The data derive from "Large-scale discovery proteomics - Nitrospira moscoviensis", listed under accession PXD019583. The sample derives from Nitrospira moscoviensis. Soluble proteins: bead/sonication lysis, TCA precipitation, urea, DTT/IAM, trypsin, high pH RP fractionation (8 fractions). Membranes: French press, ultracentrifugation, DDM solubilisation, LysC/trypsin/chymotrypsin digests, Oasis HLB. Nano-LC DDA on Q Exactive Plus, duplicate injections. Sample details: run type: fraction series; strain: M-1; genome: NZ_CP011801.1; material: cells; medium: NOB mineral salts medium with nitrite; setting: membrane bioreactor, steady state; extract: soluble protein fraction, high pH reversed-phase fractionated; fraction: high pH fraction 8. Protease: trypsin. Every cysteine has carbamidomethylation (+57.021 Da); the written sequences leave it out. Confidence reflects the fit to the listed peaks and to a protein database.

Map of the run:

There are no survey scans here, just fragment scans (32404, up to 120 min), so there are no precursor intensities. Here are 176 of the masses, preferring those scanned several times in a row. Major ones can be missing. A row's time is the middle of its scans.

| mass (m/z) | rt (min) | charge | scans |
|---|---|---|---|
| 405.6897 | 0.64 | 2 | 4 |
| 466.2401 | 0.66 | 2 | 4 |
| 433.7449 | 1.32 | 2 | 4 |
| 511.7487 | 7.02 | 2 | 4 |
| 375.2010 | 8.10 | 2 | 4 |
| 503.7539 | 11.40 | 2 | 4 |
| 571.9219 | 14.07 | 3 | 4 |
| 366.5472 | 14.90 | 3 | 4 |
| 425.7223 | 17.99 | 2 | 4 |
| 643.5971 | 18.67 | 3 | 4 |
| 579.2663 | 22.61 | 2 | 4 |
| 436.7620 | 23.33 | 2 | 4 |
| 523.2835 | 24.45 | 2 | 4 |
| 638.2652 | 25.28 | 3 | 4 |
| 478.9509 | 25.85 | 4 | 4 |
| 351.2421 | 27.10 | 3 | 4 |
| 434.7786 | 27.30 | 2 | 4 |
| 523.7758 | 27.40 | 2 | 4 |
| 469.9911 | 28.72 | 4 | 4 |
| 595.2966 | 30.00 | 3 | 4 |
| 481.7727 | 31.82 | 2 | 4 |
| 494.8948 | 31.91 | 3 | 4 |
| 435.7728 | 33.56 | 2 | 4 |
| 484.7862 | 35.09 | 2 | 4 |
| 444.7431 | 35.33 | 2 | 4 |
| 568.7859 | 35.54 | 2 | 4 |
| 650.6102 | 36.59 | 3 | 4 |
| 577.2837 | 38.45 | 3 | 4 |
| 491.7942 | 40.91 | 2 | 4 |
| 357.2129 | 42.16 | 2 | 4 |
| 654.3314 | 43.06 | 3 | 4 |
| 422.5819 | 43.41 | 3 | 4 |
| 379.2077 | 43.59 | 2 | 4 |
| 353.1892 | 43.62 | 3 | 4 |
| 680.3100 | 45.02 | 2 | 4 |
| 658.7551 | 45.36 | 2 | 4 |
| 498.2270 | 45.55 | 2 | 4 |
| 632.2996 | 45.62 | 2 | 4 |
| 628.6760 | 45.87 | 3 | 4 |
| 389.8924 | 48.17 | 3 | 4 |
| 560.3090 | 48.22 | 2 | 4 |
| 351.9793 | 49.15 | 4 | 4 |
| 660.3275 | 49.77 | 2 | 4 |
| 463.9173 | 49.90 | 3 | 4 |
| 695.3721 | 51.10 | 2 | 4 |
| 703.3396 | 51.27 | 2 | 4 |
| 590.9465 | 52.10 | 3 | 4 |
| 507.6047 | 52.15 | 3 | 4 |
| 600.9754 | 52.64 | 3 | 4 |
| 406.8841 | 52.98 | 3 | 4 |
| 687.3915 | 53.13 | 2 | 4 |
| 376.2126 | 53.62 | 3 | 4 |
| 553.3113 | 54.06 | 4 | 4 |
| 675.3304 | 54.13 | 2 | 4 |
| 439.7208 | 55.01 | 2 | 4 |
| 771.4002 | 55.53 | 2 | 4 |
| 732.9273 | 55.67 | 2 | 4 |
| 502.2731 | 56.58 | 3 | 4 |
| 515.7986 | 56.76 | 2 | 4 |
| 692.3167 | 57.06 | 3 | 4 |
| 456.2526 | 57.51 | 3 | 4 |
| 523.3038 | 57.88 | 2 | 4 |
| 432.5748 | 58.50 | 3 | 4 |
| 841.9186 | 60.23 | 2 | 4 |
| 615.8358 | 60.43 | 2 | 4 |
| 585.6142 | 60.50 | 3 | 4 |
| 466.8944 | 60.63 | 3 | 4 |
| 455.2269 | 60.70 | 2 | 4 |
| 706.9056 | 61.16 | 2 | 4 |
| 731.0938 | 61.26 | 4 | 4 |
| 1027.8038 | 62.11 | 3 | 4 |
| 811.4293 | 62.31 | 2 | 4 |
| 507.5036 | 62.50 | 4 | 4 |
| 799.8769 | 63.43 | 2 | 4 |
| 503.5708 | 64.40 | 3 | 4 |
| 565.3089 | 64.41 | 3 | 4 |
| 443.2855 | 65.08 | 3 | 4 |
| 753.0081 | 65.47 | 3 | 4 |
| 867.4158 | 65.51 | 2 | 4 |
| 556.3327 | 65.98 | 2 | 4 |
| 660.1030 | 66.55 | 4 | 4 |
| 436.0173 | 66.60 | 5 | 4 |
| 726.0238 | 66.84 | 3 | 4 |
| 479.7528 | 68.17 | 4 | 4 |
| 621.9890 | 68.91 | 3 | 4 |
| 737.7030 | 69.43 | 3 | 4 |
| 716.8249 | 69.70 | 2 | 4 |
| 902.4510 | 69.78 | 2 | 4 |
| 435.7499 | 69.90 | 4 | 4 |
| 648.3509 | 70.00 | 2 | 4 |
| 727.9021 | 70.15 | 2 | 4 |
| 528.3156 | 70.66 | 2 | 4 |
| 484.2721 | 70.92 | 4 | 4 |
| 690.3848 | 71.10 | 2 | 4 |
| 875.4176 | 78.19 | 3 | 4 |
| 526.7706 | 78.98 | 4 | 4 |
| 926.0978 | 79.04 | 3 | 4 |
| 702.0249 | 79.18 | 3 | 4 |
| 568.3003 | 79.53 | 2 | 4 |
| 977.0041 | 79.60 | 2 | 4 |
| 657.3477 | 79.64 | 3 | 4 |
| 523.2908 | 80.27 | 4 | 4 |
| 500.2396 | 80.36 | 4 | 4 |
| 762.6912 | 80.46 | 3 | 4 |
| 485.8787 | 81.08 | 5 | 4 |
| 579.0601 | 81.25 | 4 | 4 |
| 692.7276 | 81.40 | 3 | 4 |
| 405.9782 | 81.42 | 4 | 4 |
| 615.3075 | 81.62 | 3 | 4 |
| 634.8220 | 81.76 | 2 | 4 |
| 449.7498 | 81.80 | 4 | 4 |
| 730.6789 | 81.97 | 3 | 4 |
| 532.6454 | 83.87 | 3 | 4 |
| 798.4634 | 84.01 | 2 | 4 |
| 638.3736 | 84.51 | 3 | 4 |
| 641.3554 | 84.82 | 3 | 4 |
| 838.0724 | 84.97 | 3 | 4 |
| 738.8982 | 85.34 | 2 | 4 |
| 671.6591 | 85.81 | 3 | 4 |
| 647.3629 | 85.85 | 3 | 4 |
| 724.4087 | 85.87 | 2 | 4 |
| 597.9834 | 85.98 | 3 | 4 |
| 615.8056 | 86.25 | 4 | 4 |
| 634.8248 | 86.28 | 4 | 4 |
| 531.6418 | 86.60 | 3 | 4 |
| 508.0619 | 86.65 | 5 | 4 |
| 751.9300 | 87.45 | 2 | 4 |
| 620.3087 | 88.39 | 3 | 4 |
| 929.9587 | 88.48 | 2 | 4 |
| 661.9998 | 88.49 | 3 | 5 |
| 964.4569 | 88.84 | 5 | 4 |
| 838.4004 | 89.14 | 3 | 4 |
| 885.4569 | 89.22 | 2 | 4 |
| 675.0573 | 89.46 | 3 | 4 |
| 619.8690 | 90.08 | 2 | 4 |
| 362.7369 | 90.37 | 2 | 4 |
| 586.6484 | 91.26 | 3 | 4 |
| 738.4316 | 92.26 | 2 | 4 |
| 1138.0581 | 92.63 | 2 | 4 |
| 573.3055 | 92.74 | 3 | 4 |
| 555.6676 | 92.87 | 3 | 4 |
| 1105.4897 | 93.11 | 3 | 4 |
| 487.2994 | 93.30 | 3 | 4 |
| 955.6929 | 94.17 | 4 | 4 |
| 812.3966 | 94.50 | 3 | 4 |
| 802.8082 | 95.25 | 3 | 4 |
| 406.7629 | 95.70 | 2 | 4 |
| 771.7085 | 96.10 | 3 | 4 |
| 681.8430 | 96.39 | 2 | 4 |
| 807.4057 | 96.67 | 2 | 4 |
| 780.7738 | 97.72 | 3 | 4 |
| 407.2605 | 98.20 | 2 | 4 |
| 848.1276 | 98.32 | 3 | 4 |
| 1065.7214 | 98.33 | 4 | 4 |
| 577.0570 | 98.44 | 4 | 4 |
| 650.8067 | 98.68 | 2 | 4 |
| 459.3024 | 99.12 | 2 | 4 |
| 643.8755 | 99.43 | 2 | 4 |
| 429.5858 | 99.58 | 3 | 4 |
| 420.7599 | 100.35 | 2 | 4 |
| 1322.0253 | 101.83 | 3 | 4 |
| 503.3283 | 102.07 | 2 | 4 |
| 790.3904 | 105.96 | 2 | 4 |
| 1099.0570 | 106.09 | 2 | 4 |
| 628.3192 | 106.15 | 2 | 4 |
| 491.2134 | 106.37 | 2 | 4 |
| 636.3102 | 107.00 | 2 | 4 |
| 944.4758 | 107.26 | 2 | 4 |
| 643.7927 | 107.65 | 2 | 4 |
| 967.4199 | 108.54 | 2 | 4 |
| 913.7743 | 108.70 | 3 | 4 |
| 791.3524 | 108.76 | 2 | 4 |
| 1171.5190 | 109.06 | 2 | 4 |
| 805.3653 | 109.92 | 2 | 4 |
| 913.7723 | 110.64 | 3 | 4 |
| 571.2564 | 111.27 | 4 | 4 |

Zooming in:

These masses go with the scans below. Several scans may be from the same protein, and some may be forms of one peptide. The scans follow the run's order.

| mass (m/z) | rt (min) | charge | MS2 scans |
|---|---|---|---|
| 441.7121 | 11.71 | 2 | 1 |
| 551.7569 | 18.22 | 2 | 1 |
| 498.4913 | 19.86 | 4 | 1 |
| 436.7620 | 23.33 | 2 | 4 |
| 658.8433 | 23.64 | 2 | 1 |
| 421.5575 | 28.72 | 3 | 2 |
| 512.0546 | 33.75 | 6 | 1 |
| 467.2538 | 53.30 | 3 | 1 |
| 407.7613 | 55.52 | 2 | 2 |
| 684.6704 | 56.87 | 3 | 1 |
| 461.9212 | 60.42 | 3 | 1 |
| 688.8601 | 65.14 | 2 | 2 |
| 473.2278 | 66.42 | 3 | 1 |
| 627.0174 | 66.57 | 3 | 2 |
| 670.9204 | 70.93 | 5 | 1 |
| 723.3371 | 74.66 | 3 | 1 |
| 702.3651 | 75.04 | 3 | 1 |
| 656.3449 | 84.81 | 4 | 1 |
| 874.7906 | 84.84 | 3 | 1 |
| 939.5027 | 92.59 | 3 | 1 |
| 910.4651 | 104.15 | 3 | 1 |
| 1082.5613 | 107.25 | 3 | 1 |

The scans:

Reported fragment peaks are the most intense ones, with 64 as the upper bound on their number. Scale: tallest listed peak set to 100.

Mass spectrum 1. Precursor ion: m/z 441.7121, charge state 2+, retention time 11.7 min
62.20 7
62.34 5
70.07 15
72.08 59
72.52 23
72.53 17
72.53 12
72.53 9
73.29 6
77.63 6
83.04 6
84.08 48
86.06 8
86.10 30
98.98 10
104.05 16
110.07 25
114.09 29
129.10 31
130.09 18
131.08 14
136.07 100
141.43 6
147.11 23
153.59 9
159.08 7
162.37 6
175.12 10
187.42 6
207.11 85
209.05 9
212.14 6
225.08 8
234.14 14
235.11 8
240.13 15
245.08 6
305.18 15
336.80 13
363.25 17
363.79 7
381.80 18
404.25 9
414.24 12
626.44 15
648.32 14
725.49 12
Likeliest peptide: AYEDVASK
Estimated confidence: 99%
Assigned peaks: 72.08 [V immonium], 84.08 [K-NH3 immonium], 129.10 [y(1)-H2O+], 130.09 [y(1)-NH3+], 131.08 [int(AS-CO)], 136.07 [Y immonium], 147.11 [y(1)+], 159.08 [int(AS)], 207.11 [a(2)+], 234.14 [y(2)+], 235.11 [b(2)+], 245.08 [int(ED)], 305.18 [y(3)+], 404.25 [y(4)+], 648.32 [y(6)+]

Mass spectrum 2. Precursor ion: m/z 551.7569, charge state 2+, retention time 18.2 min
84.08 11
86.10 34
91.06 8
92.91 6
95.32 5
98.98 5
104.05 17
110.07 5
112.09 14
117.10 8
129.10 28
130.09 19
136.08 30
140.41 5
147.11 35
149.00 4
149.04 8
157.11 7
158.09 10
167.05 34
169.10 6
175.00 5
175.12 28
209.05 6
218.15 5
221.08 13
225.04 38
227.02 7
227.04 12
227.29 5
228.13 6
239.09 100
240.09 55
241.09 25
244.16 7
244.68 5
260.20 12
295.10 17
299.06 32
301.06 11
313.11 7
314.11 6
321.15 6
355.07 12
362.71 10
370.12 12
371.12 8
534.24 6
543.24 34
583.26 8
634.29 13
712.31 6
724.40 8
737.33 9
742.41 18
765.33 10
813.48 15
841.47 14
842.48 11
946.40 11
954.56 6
Likeliest peptide: RAYENMYR
Estimated confidence: 99%
Assigned peaks: 104.05 [M immonium], 112.09 [R-NH3 immonium], 136.08 [Y immonium], 157.11 [y(1)-H2O+], 158.09 [y(1)-NH3+], 175.12 [y(1)+], 321.15 [y(2)-NH3+], 543.24 [p-NH3++], 583.26 [y(4)+], 634.29 [b(5)+], 712.31 [y(5)+], 737.33 [a(6)+], 765.33 [b(6)+], 946.40 [y(7)+]

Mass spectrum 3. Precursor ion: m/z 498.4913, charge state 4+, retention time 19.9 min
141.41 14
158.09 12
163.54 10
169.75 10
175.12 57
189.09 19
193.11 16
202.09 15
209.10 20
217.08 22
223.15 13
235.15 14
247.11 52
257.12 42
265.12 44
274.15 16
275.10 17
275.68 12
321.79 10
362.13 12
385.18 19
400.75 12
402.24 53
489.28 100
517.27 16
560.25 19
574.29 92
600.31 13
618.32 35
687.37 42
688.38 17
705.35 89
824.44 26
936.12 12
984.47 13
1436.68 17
Likeliest peptide: LKAHDEQNACHIGDQVR
Estimated confidence: 98%
Assigned peaks: 158.09 [y(1)-NH3+], 175.12 [y(1)+], 274.15 [b(5)-H2O++], 402.24 [y(3)+], 517.27 [y(4)+], 560.25 [y(14)+++], 574.29 [y(5)+], 687.37 [y(6)+], 824.44 [y(7)+], 984.47 [y(8)+]

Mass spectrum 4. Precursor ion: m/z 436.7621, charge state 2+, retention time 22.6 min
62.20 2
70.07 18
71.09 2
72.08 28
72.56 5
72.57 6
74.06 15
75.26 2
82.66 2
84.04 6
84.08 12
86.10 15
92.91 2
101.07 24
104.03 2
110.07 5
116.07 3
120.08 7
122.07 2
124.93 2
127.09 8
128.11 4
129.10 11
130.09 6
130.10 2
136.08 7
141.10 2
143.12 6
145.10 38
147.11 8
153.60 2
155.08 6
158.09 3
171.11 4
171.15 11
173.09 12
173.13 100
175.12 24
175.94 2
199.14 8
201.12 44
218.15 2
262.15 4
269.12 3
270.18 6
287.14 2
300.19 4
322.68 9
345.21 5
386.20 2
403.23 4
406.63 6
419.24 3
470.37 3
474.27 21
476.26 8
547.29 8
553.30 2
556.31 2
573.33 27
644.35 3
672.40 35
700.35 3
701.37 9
Likeliest peptide: TVVVAVER
Estimated confidence: 99%
Assigned peaks: 72.08 [V immonium], 74.06 [a(1)+], 84.04 [E-H2O immonium], 143.12 [int(VA-CO)], 158.09 [y(1)-NH3+], 171.11 [int(VA)], 171.15 [int(VV-CO)], 173.13 [a(2)+], 175.12 [y(1)+], 199.14 [int(VV)], 201.12 [b(2)+], 270.18 [int(VVA)], 287.14 [y(2)-NH3+], 300.19 [b(3)+], 386.20 [y(3)-NH3+], 403.23 [y(3)+], 474.27 [y(4)+], 556.31 [y(5)-NH3+], 573.33 [y(5)+], 672.40 [y(6)+]
Probable second peptide in the scan: TAGPAGPFR, 2+, precursor 437.23. Ions: 173.09 [b(2)+], 476.26 [y(4)+], 547.29 [y(5)+], 644.35 [y(6)+], 701.37 [y(7)+]

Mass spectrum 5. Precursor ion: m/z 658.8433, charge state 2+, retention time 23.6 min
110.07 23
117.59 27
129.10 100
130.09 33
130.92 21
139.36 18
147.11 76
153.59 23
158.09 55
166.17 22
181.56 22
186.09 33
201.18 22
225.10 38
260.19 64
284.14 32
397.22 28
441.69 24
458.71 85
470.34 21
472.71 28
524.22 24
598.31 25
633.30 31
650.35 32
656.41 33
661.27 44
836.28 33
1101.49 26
Likeliest peptide: NASHNHPWLLK
Estimated confidence: 99%
Assigned peaks: 110.07 [H immonium], 129.10 [y(1)-H2O+], 130.09 [y(1)-NH3+], 147.11 [y(1)+], 158.09 [a(2)+], 186.09 [b(2)+], 225.10 [int(SH)], 260.19 [y(2)+], 284.14 [int(PW)], 397.22 [int(PWL)], 472.71 [b(8)++], 524.22 [b(5)+], 656.41 [y(5)+], 661.27 [b(6)+]

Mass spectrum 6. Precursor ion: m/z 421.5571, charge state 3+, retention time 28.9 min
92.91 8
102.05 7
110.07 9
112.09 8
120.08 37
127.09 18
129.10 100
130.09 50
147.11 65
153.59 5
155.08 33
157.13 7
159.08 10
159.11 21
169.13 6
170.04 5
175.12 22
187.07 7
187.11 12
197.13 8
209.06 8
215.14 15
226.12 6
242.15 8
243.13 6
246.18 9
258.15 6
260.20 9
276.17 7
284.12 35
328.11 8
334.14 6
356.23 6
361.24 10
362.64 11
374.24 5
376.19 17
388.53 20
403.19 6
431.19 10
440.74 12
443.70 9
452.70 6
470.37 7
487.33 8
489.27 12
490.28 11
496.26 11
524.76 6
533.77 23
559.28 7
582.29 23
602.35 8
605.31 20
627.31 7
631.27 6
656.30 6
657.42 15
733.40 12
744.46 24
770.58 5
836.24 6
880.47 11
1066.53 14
Likeliest peptide: VPGEFKDETIK
Estimated confidence: 99%
Assigned peaks: 102.05 [E immonium], 120.08 [F immonium], 129.10 [y(1)-H2O+], 130.09 [y(1)-NH3+], 147.11 [y(1)+], 169.13 [a(2)+], 197.13 [b(2)+], 260.20 [y(2)+], 284.12 [int(PGE)], 334.14 [int(GEF)], 361.24 [y(3)+], 388.53 [y(10)+++], 440.74 [y(7)++], 490.28 [y(4)+], 496.26 [y(8)-H2O++], 524.76 [y(9)-H2O++], 533.77 [y(9)++], 582.29 [y(10)++], 605.31 [y(5)+], 733.40 [y(6)+], 880.47 [y(7)+], 1066.53 [y(9)+]

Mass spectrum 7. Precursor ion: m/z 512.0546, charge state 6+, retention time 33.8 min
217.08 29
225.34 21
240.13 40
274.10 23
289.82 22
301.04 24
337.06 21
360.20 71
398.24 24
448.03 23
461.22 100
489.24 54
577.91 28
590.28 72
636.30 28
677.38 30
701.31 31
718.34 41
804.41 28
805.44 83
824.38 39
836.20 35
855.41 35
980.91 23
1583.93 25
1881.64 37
Likeliest peptide: no reliable match

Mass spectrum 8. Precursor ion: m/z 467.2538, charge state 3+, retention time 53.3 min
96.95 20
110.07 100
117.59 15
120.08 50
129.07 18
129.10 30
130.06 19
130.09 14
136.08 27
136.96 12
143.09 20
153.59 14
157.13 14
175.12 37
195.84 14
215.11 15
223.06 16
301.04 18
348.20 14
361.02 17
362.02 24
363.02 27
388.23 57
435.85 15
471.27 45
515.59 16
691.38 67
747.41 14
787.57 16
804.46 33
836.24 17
Likeliest peptide: M(ox)TPLHIGFVGVGR
Estimated confidence: 90%
Assigned peaks: 110.07 [H immonium], 120.08 [F immonium], 175.12 [y(1)+], 215.11 [y(2)-NH3+], 388.23 [y(4)+], 471.27 [y(9)++], 691.38 [y(7)+], 804.46 [y(8)+]

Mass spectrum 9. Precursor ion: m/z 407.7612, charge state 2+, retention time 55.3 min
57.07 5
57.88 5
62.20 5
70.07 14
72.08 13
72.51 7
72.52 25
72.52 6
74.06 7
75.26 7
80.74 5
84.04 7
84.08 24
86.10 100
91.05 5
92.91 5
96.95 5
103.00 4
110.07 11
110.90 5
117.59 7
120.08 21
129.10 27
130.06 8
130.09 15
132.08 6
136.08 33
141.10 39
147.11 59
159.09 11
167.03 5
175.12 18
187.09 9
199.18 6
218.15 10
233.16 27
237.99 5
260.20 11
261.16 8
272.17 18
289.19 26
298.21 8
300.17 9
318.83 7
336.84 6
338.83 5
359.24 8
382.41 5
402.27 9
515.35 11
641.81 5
Likeliest peptide: LWLIAAK
Estimated confidence: 99%
Assigned peaks: 84.08 [K-NH3 immonium], 86.10 [L/I immonium], 129.10 [y(1)-H2O+], 130.09 [y(1)-NH3+], 147.11 [y(1)+], 159.09 [W immonium], 218.15 [y(2)+], 272.17 [a(2)+], 289.19 [y(3)+], 298.21 [int(LIA)], 300.17 [b(2)+], 402.27 [y(4)+], 515.35 [y(5)+]

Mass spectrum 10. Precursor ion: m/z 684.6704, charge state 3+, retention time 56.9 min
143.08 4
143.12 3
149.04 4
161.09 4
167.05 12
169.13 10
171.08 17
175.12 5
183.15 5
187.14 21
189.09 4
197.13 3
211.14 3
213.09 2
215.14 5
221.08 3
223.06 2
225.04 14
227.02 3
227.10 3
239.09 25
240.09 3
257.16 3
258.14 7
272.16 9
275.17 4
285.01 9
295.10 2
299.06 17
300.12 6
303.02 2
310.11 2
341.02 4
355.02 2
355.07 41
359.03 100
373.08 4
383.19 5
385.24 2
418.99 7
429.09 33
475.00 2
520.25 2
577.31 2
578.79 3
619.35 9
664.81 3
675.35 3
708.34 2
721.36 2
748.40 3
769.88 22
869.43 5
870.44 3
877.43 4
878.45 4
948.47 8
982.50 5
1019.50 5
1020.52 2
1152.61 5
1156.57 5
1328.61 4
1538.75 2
Likeliest peptide: STEPVPIGDHAAEEPSFIR
Estimated confidence: 99%
Assigned peaks: 161.09 [a(2)+], 171.08 [b(2)-H2O+], 175.12 [y(1)+], 189.09 [b(2)+], 300.12 [b(3)-H2O+], 310.11 [int(GDH)], 383.19 [int(PIGD)], 578.79 [y(10)++], 619.35 [y(5)+], 664.81 [y(12)++], 721.36 [y(13)++], 748.40 [y(6)+], 769.88 [y(14)++], 877.43 [y(7)+], 948.47 [y(8)+], 1019.50 [y(9)+], 1156.57 [y(10)+], 1328.61 [y(12)+], 1538.75 [y(14)+]
Probable second peptide in the scan: TIGLIGHWVDQK, 2+, precursor 683.88. Ions: 215.14 [b(2)+], 272.16 [b(3)+], 275.17 [y(2)+], 385.24 [b(4)+], 675.35 [y(5)+], 869.43 [y(7)+], 982.50 [y(8)+], 1152.61 [y(10)+]

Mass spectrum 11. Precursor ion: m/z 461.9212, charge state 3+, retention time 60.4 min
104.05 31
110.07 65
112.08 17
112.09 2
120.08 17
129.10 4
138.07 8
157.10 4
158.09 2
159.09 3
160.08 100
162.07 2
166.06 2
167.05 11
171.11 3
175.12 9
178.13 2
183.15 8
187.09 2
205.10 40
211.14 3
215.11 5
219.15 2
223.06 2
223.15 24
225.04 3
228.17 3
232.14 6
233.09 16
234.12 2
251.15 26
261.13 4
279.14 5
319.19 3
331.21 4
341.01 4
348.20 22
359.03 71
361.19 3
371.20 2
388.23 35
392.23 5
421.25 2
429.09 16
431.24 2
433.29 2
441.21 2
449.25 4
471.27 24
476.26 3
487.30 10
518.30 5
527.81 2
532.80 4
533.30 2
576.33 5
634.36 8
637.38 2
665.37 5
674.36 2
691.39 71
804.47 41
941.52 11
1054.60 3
Relative to scan 8, this peptide measures about 16.00 Da lighter. The peaks in common include scan 8's y(1)+, y(4)+, y(7)+, y(8)+ and y(9)++.
Likeliest peptide: MTPLHIGFVGVGR
Estimated confidence: 99%
Assigned peaks: 104.05 [M immonium], 110.07 [H immonium], 112.09 [R-NH3 immonium], 120.08 [F immonium], 129.10 [int(VG-CO)], 157.10 [int(VG)], 158.09 [y(1)-NH3+], 171.11 [int(IG)], 175.12 [y(1)+], 183.15 [int(PL-CO)], 205.10 [a(2)+], 211.14 [int(PL)], 215.11 [y(2)-NH3+], 223.15 [int(LH-CO)], 232.14 [y(2)+], 233.09 [b(2)+], 251.15 [int(LH)], 331.21 [y(3)+], 348.20 [int(PLH)], 361.19 [int(GFVG)], 371.20 [y(4)-NH3+], 388.23 [y(4)+], 421.25 [int(LHIG)], 449.25 [int(TPLH)], 471.27 [y(9)++], 487.30 [y(5)+], 518.30 [int(PLHIG)], 527.81 [y(10)++], 576.33 [y(11)++], 634.36 [y(6)+], 665.37 [int(PLHIGF)], 674.36 [y(7)-NH3+], 691.39 [y(7)+], 804.47 [y(8)+], 941.52 [y(9)+], 1054.60 [y(10)+]

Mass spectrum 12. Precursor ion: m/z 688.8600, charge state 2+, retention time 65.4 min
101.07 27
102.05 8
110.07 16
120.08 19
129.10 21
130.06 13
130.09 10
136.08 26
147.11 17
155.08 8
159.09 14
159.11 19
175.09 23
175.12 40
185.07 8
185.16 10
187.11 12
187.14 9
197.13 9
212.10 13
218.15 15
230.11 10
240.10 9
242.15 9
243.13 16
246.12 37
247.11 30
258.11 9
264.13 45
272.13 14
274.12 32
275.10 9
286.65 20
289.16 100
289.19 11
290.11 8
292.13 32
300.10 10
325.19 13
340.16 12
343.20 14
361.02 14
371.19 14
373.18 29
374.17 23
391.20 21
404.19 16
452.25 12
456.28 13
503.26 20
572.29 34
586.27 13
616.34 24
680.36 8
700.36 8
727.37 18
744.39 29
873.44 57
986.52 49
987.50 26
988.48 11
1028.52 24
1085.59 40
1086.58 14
Likeliest peptide: QYVIEQLVDNR
Estimated confidence: 99%
Assigned peaks: 101.07 [a(1)+], 102.05 [E immonium], 136.08 [Y immonium], 175.12 [y(1)+], 230.11 [int(EQ-CO)], 240.10 [int(EQ-H2O)], 242.15 [int(QL)], 243.13 [int(IE)], 258.11 [int(EQ)], 264.13 [a(2)+], 272.13 [y(2)-NH3+], 274.12 [b(2)-H2O+], 275.10 [b(2)-NH3+], 289.16 [y(2)+], 292.13 [b(2)+], 371.19 [int(IEQ)], 373.18 [b(3)-H2O+], 374.17 [b(3)-NH3+], 391.20 [b(3)+], 404.19 [y(3)+], 503.26 [y(4)+], 616.34 [y(5)+], 727.37 [y(6)-NH3+], 744.39 [y(6)+], 873.44 [y(7)+], 986.52 [y(8)+], 1085.59 [y(9)+]

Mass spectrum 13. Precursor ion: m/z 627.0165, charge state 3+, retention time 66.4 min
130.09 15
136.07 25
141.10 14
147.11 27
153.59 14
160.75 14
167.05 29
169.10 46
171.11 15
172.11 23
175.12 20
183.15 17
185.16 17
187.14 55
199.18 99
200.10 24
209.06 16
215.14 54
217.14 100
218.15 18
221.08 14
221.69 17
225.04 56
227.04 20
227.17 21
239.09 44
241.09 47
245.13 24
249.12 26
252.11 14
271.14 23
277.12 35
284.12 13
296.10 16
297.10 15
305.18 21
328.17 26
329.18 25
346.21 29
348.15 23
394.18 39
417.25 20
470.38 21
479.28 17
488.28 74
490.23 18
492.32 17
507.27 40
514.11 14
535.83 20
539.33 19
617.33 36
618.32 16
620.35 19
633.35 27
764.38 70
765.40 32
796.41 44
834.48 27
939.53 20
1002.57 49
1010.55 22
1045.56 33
Likeliest peptide: LLAANHLTPAIFEAAQAK
Estimated confidence: 99%
Assigned peaks: 130.09 [y(1)-NH3+], 147.11 [y(1)+], 199.18 [a(2)+], 218.15 [y(2)+], 227.17 [b(2)+], 271.14 [int(AAQ)], 329.18 [y(3)-NH3+], 346.21 [y(3)+], 348.15 [int(FEA)], 394.18 [int(AANH)], 417.25 [y(4)+], 488.28 [y(5)+], 617.33 [y(6)+], 620.35 [b(6)+], 764.38 [y(7)+], 834.48 [b(8)+], 1002.57 [b(10)+], 1045.56 [y(10)+]
Probable second peptide in the scan: MLTIYNTLTGK, 2+, precursor 627.84. Ions: 245.13 [b(2)+], 305.18 [y(3)+], 633.35 [y(6)+], 796.41 [y(7)+], 1010.55 [y(9)+]

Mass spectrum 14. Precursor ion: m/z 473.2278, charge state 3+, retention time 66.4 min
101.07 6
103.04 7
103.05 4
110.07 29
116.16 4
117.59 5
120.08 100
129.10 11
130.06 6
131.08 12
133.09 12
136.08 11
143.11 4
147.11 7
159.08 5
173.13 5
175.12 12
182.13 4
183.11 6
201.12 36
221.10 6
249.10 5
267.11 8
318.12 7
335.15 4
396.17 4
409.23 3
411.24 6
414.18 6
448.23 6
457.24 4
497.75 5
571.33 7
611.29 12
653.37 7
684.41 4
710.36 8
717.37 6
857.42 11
Likeliest peptide: FFEHFVYICR
Estimated confidence: 99%
Assigned peaks: 110.07 [H immonium], 120.08 [F immonium], 136.08 [Y immonium], 175.12 [y(1)+], 249.10 [int(EH-H2O)], 267.11 [int(EH)], 318.12 [y(2)-NH3+], 335.15 [y(2)+], 448.23 [y(3)+], 497.75 [y(7)++], 611.29 [y(4)+], 710.36 [y(5)+], 857.42 [y(6)+]

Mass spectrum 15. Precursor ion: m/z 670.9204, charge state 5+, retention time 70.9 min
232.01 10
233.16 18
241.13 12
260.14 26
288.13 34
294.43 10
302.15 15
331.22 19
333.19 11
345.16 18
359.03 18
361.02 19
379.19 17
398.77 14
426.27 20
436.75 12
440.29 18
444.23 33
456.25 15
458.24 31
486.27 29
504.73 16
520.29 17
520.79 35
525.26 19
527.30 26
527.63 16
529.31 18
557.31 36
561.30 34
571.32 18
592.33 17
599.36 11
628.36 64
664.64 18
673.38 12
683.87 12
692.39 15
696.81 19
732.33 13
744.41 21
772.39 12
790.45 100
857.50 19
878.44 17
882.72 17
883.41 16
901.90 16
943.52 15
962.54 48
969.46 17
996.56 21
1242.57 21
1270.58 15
Likeliest peptide: no reliable match

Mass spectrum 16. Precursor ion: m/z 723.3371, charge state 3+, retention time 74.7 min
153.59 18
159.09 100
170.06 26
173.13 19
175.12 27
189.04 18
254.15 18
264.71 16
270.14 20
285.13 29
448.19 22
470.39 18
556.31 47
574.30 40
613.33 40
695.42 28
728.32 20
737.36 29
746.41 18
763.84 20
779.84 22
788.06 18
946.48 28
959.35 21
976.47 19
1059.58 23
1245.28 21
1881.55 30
Likeliest peptide: FHYFLGDGYTVEYPTGSGR via the M+2 peak
Estimated confidence: 90%
Assigned peaks: 175.12 [y(1)+], 285.13 [b(2)+], 448.19 [b(3)+], 574.30 [y(6)+], 737.36 [y(7)+]

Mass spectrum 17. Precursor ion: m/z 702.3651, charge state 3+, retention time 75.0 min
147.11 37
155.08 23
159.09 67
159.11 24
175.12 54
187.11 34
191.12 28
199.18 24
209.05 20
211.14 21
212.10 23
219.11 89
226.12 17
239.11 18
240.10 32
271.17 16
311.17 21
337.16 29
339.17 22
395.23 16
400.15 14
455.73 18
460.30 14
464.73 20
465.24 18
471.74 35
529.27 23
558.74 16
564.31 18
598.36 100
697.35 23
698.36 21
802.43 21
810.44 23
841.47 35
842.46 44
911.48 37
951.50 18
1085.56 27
Likeliest peptide: QQVLQAWGGPQTINTSFTK via the M+1 peak
Estimated confidence: 90%
Assigned peaks: 147.11 [y(1)+], 159.09 [W immonium], 212.10 [int(GGP)], 239.11 [b(2)-H2O+], 240.10 [b(2)-NH3+], 339.17 [b(3)-NH3+], 395.23 [y(3)+], 697.35 [y(6)+], 810.44 [y(7)+], 911.48 [b(8)+]

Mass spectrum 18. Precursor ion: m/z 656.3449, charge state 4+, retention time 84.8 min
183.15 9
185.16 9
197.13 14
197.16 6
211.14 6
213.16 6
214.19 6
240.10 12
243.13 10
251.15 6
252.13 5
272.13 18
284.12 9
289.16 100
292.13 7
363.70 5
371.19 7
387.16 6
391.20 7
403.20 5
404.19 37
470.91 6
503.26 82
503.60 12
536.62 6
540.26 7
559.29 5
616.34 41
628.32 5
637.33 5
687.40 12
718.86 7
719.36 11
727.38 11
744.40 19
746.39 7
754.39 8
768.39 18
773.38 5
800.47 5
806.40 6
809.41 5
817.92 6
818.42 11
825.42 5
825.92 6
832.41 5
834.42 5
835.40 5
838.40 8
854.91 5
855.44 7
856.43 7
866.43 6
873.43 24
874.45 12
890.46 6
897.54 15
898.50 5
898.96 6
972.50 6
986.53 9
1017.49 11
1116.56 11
Likeliest peptide: VPGEFKDETIKQYVIEQLVDNR via the M+2 peak
Estimated confidence: 99%
Assigned peaks: 185.16 [int(VI-CO)], 197.13 [b(2)+], 213.16 [int(VI)], 243.13 [int(IE)], 252.13 [y(4)++], 272.13 [y(2)-NH3+], 284.12 [int(PGE)], 289.16 [y(2)+], 292.13 [int(QY)], 363.70 [y(6)-H2O++], 371.19 [int(IEQ)], 387.16 [y(3)-NH3+], 391.20 [int(FKD)], 404.19 [y(3)+], 503.26 [y(4)+], 559.29 [int(PGEFK)], 616.34 [y(5)+], 727.38 [y(6)-NH3+], 744.40 [y(6)+], 768.39 [b(13)++], 773.38 [b(7)+], 809.41 [b(14)-NH3++], 817.92 [b(14)++], 818.42 [b(14)++ isotope], 855.44 [y(7)-H2O+], 873.43 [y(7)+], 874.45 [b(15)++], 986.53 [y(8)+], 1116.56 [b(10)+]

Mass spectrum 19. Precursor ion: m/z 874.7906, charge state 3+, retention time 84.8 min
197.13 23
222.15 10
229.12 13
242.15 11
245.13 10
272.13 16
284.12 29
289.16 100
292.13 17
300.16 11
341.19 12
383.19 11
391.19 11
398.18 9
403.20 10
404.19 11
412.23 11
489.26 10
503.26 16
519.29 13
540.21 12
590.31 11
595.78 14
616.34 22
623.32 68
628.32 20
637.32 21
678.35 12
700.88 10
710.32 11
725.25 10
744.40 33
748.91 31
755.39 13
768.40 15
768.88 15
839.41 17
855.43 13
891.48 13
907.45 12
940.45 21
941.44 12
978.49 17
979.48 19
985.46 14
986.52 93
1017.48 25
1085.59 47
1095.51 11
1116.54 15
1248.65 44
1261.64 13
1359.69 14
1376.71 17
Likeliest peptide: VPGEFKDETIKQYVIEQLVDNR via the M+2 peak
Estimated confidence: 99%
Assigned peaks: 197.13 [b(2)+], 242.15 [int(QL)], 272.13 [y(2)-NH3+], 284.12 [int(PGE)], 289.16 [y(2)+], 292.13 [int(QY)], 383.19 [b(4)+], 391.19 [int(FKD)], 404.19 [y(3)+], 503.26 [y(4)+], 519.29 [int(KQYV)], 616.34 [y(5)+], 678.35 [b(12)-NH3++], 744.40 [y(6)+], 855.43 [y(7)-H2O+], 985.46 [b(9)-H2O+], 986.52 [y(8)+], 1085.59 [y(9)+], 1248.65 [y(10)+], 1359.69 [y(11)-NH3+], 1376.71 [y(11)+]

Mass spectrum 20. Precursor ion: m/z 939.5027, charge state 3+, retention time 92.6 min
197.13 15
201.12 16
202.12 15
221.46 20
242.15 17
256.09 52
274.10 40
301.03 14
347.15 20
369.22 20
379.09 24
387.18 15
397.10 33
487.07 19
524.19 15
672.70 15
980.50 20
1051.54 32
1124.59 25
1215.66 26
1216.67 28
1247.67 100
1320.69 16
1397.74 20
Likeliest peptide: DSAIALDLAAHAGLHLPVAQATLTQYR
Estimated confidence: 60%
Assigned peaks: 197.13 [int(PV)], 242.15 [int(AGL)], 256.09 [b(3)-H2O+], 274.10 [b(3)+], 387.18 [b(4)+], 980.50 [y(8)+], 1051.54 [y(9)+], 1215.66 [y(23)++], 1247.67 [y(11)+]

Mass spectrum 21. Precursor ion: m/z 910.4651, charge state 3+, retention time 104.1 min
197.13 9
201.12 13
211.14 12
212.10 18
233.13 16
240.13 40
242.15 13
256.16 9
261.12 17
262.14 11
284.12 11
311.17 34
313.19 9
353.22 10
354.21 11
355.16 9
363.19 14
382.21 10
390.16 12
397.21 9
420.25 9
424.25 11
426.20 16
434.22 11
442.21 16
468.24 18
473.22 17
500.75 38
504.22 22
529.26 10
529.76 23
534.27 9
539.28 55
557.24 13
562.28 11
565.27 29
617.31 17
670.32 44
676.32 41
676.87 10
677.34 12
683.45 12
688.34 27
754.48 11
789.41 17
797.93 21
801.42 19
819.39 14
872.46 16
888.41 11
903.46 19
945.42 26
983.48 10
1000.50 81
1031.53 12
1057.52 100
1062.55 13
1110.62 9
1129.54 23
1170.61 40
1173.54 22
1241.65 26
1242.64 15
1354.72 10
Likeliest peptide: not identified

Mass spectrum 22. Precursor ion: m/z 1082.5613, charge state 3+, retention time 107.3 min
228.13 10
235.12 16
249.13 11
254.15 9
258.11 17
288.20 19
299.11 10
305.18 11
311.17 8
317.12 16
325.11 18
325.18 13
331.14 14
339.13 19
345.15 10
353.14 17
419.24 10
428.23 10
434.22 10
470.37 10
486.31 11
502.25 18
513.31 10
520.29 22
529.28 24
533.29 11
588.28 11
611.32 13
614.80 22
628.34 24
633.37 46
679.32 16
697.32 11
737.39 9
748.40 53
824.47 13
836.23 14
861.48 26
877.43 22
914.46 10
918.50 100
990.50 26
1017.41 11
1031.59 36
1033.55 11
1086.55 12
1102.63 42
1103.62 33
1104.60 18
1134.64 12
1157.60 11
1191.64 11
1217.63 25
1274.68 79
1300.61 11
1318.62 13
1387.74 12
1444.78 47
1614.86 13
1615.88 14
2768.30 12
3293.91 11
Likeliest peptide: ALVNMVMNSNTAALAEGLGLGDALGLDLTMLR via the M+1 peak
Estimated confidence: 85%
Assigned peaks: 228.13 [int(GLG)], 258.11 [int(AEG)], 288.20 [y(2)+], 419.24 [y(3)+], 520.29 [y(4)+], 529.28 [b(5)+], 611.32 [b(6)-NH3+], 628.34 [b(6)+], 633.37 [y(5)+], 748.40 [y(6)+], 861.48 [y(7)+], 918.50 [y(8)+], 1031.59 [y(9)+], 1102.63 [y(10)+], 1274.68 [y(12)+], 1300.61 [b(13)-NH3+], 1387.74 [y(13)+], 1444.78 [y(14)+], 1614.86 [y(16)+]

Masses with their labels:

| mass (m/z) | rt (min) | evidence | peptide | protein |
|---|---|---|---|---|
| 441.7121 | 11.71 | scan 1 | AYEDVASK | Mannosylglycerate hydrolase MGH1-like glycoside hydrolase domain-containing protein (A0A0K2G902) |
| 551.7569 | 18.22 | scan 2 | RAYENMYR | Putative Peptidyl-prolyl cis-trans isomerase D (A0A0K2G8J9) |
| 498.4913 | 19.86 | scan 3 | LKAHDEQNACHIGDQVR | rpsQ |
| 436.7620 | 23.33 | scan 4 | TVVVAVER | rpsQ |
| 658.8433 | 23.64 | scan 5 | NASHNHPWLLK | Putative Peptidyl-prolyl cis-trans isomerase D (A0A0K2G8J9) |
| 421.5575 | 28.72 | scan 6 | VPGEFKDETIK | Putative Peptidyl-prolyl cis-trans isomerase D (A0A0K2G8J9) |
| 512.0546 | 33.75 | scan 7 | unknown | - |
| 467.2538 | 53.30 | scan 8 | M(ox)TPLHIGFVGVGR | Putative 3-hydroxyisobutyrate dehydrogenase (A0A0K2GCR0) |
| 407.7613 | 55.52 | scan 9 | LWLIAAK | Putative Peptidyl-prolyl cis-trans isomerase D (A0A0K2G8J9) |
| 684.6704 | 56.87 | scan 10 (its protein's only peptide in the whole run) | STEPVPIGDHAAEEPSFIR | Uncharacterized protein (A0A0K2GD43) (rests on one peptide) |
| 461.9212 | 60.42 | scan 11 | MTPLHIGFVGVGR | Putative 3-hydroxyisobutyrate dehydrogenase (A0A0K2GCR0) |
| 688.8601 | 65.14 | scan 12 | QYVIEQLVDNR | Putative Peptidyl-prolyl cis-trans isomerase D (A0A0K2G8J9) |
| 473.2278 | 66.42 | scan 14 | FFEHFVYICR | Mannosylglycerate hydrolase MGH1-like glycoside hydrolase domain-containing protein (A0A0K2G902) |
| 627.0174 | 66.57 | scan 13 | LLAANHLTPAIFEAAQAK | Putative Peptidyl-prolyl cis-trans isomerase D (A0A0K2G8J9) |
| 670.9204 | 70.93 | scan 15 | unknown | - |
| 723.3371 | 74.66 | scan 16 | FHYFLGDGYTVEYPTGSGR via the M+2 peak | Mannosylglycerate hydrolase MGH1-like glycoside hydrolase domain-containing protein (A0A0K2G902) |
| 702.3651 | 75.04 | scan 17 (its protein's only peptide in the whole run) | QQVLQAWGGPQTINTSFTK via the M+1 peak | Uncharacterized protein (A0A0K2GD43) (rests on one peptide) |
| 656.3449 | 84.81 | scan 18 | VPGEFKDETIKQYVIEQLVDNR via the M+2 peak | Putative Peptidyl-prolyl cis-trans isomerase D (A0A0K2G8J9) |
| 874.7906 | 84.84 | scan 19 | VPGEFKDETIKQYVIEQLVDNR via the M+2 peak | Putative Peptidyl-prolyl cis-trans isomerase D (A0A0K2G8J9) |
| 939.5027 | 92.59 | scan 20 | DSAIALDLAAHAGLHLPVAQATLTQYR (uncertain) | Putative 3-hydroxyisobutyrate dehydrogenase (A0A0K2GCR0), if the peptide is right |
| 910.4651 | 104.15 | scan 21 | unknown | - |
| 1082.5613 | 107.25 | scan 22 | ALVNMVMNSNTAALAEGLGLGDALGLDLTMLR via the M+1 peak | Putative 3-hydroxyisobutyrate dehydrogenase (A0A0K2GCR0) |

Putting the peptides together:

- Scans 1, 14 and 16: 3 peptides of Mannosylglycerate hydrolase MGH1-like glycoside hydrolase domain-containing protein (NITMOv2_0996, A0A0K2G902). These scans cover residues 596-613 and 793-811 of its 892 residues.
- Scans 2, 5, 6, 9, 12, 13, 18 and 19: 7 peptides of Putative Peptidyl-prolyl cis-trans isomerase D (NITMOv2_0866, A0A0K2G8J9). These scans cover residues 7-17, 59-66, 72-100 and 135-152 of its 232 residues.
- Scans 3 and 4: 2 peptides of Small ribosomal subunit protein uS17 (rpsQ, A0A0K2G9L5). These scans cover residues 22-29 and 46-62 of its 87 residues.
- Scans 8, 11 and 22: 2 peptides of Putative 3-hydroxyisobutyrate dehydrogenase (NITMOv2_2331, A0A0K2GCR0). These scans cover residues 1-13 and 177-208 of its 296 residues. Scan 20 may belong here too.
- Scans 10 and 17: 2 peptides of Uncharacterized protein (NITMOv2_2369, A0A0K2GD43). These scans cover residues 2-20 and 69-87 of its 145 residues.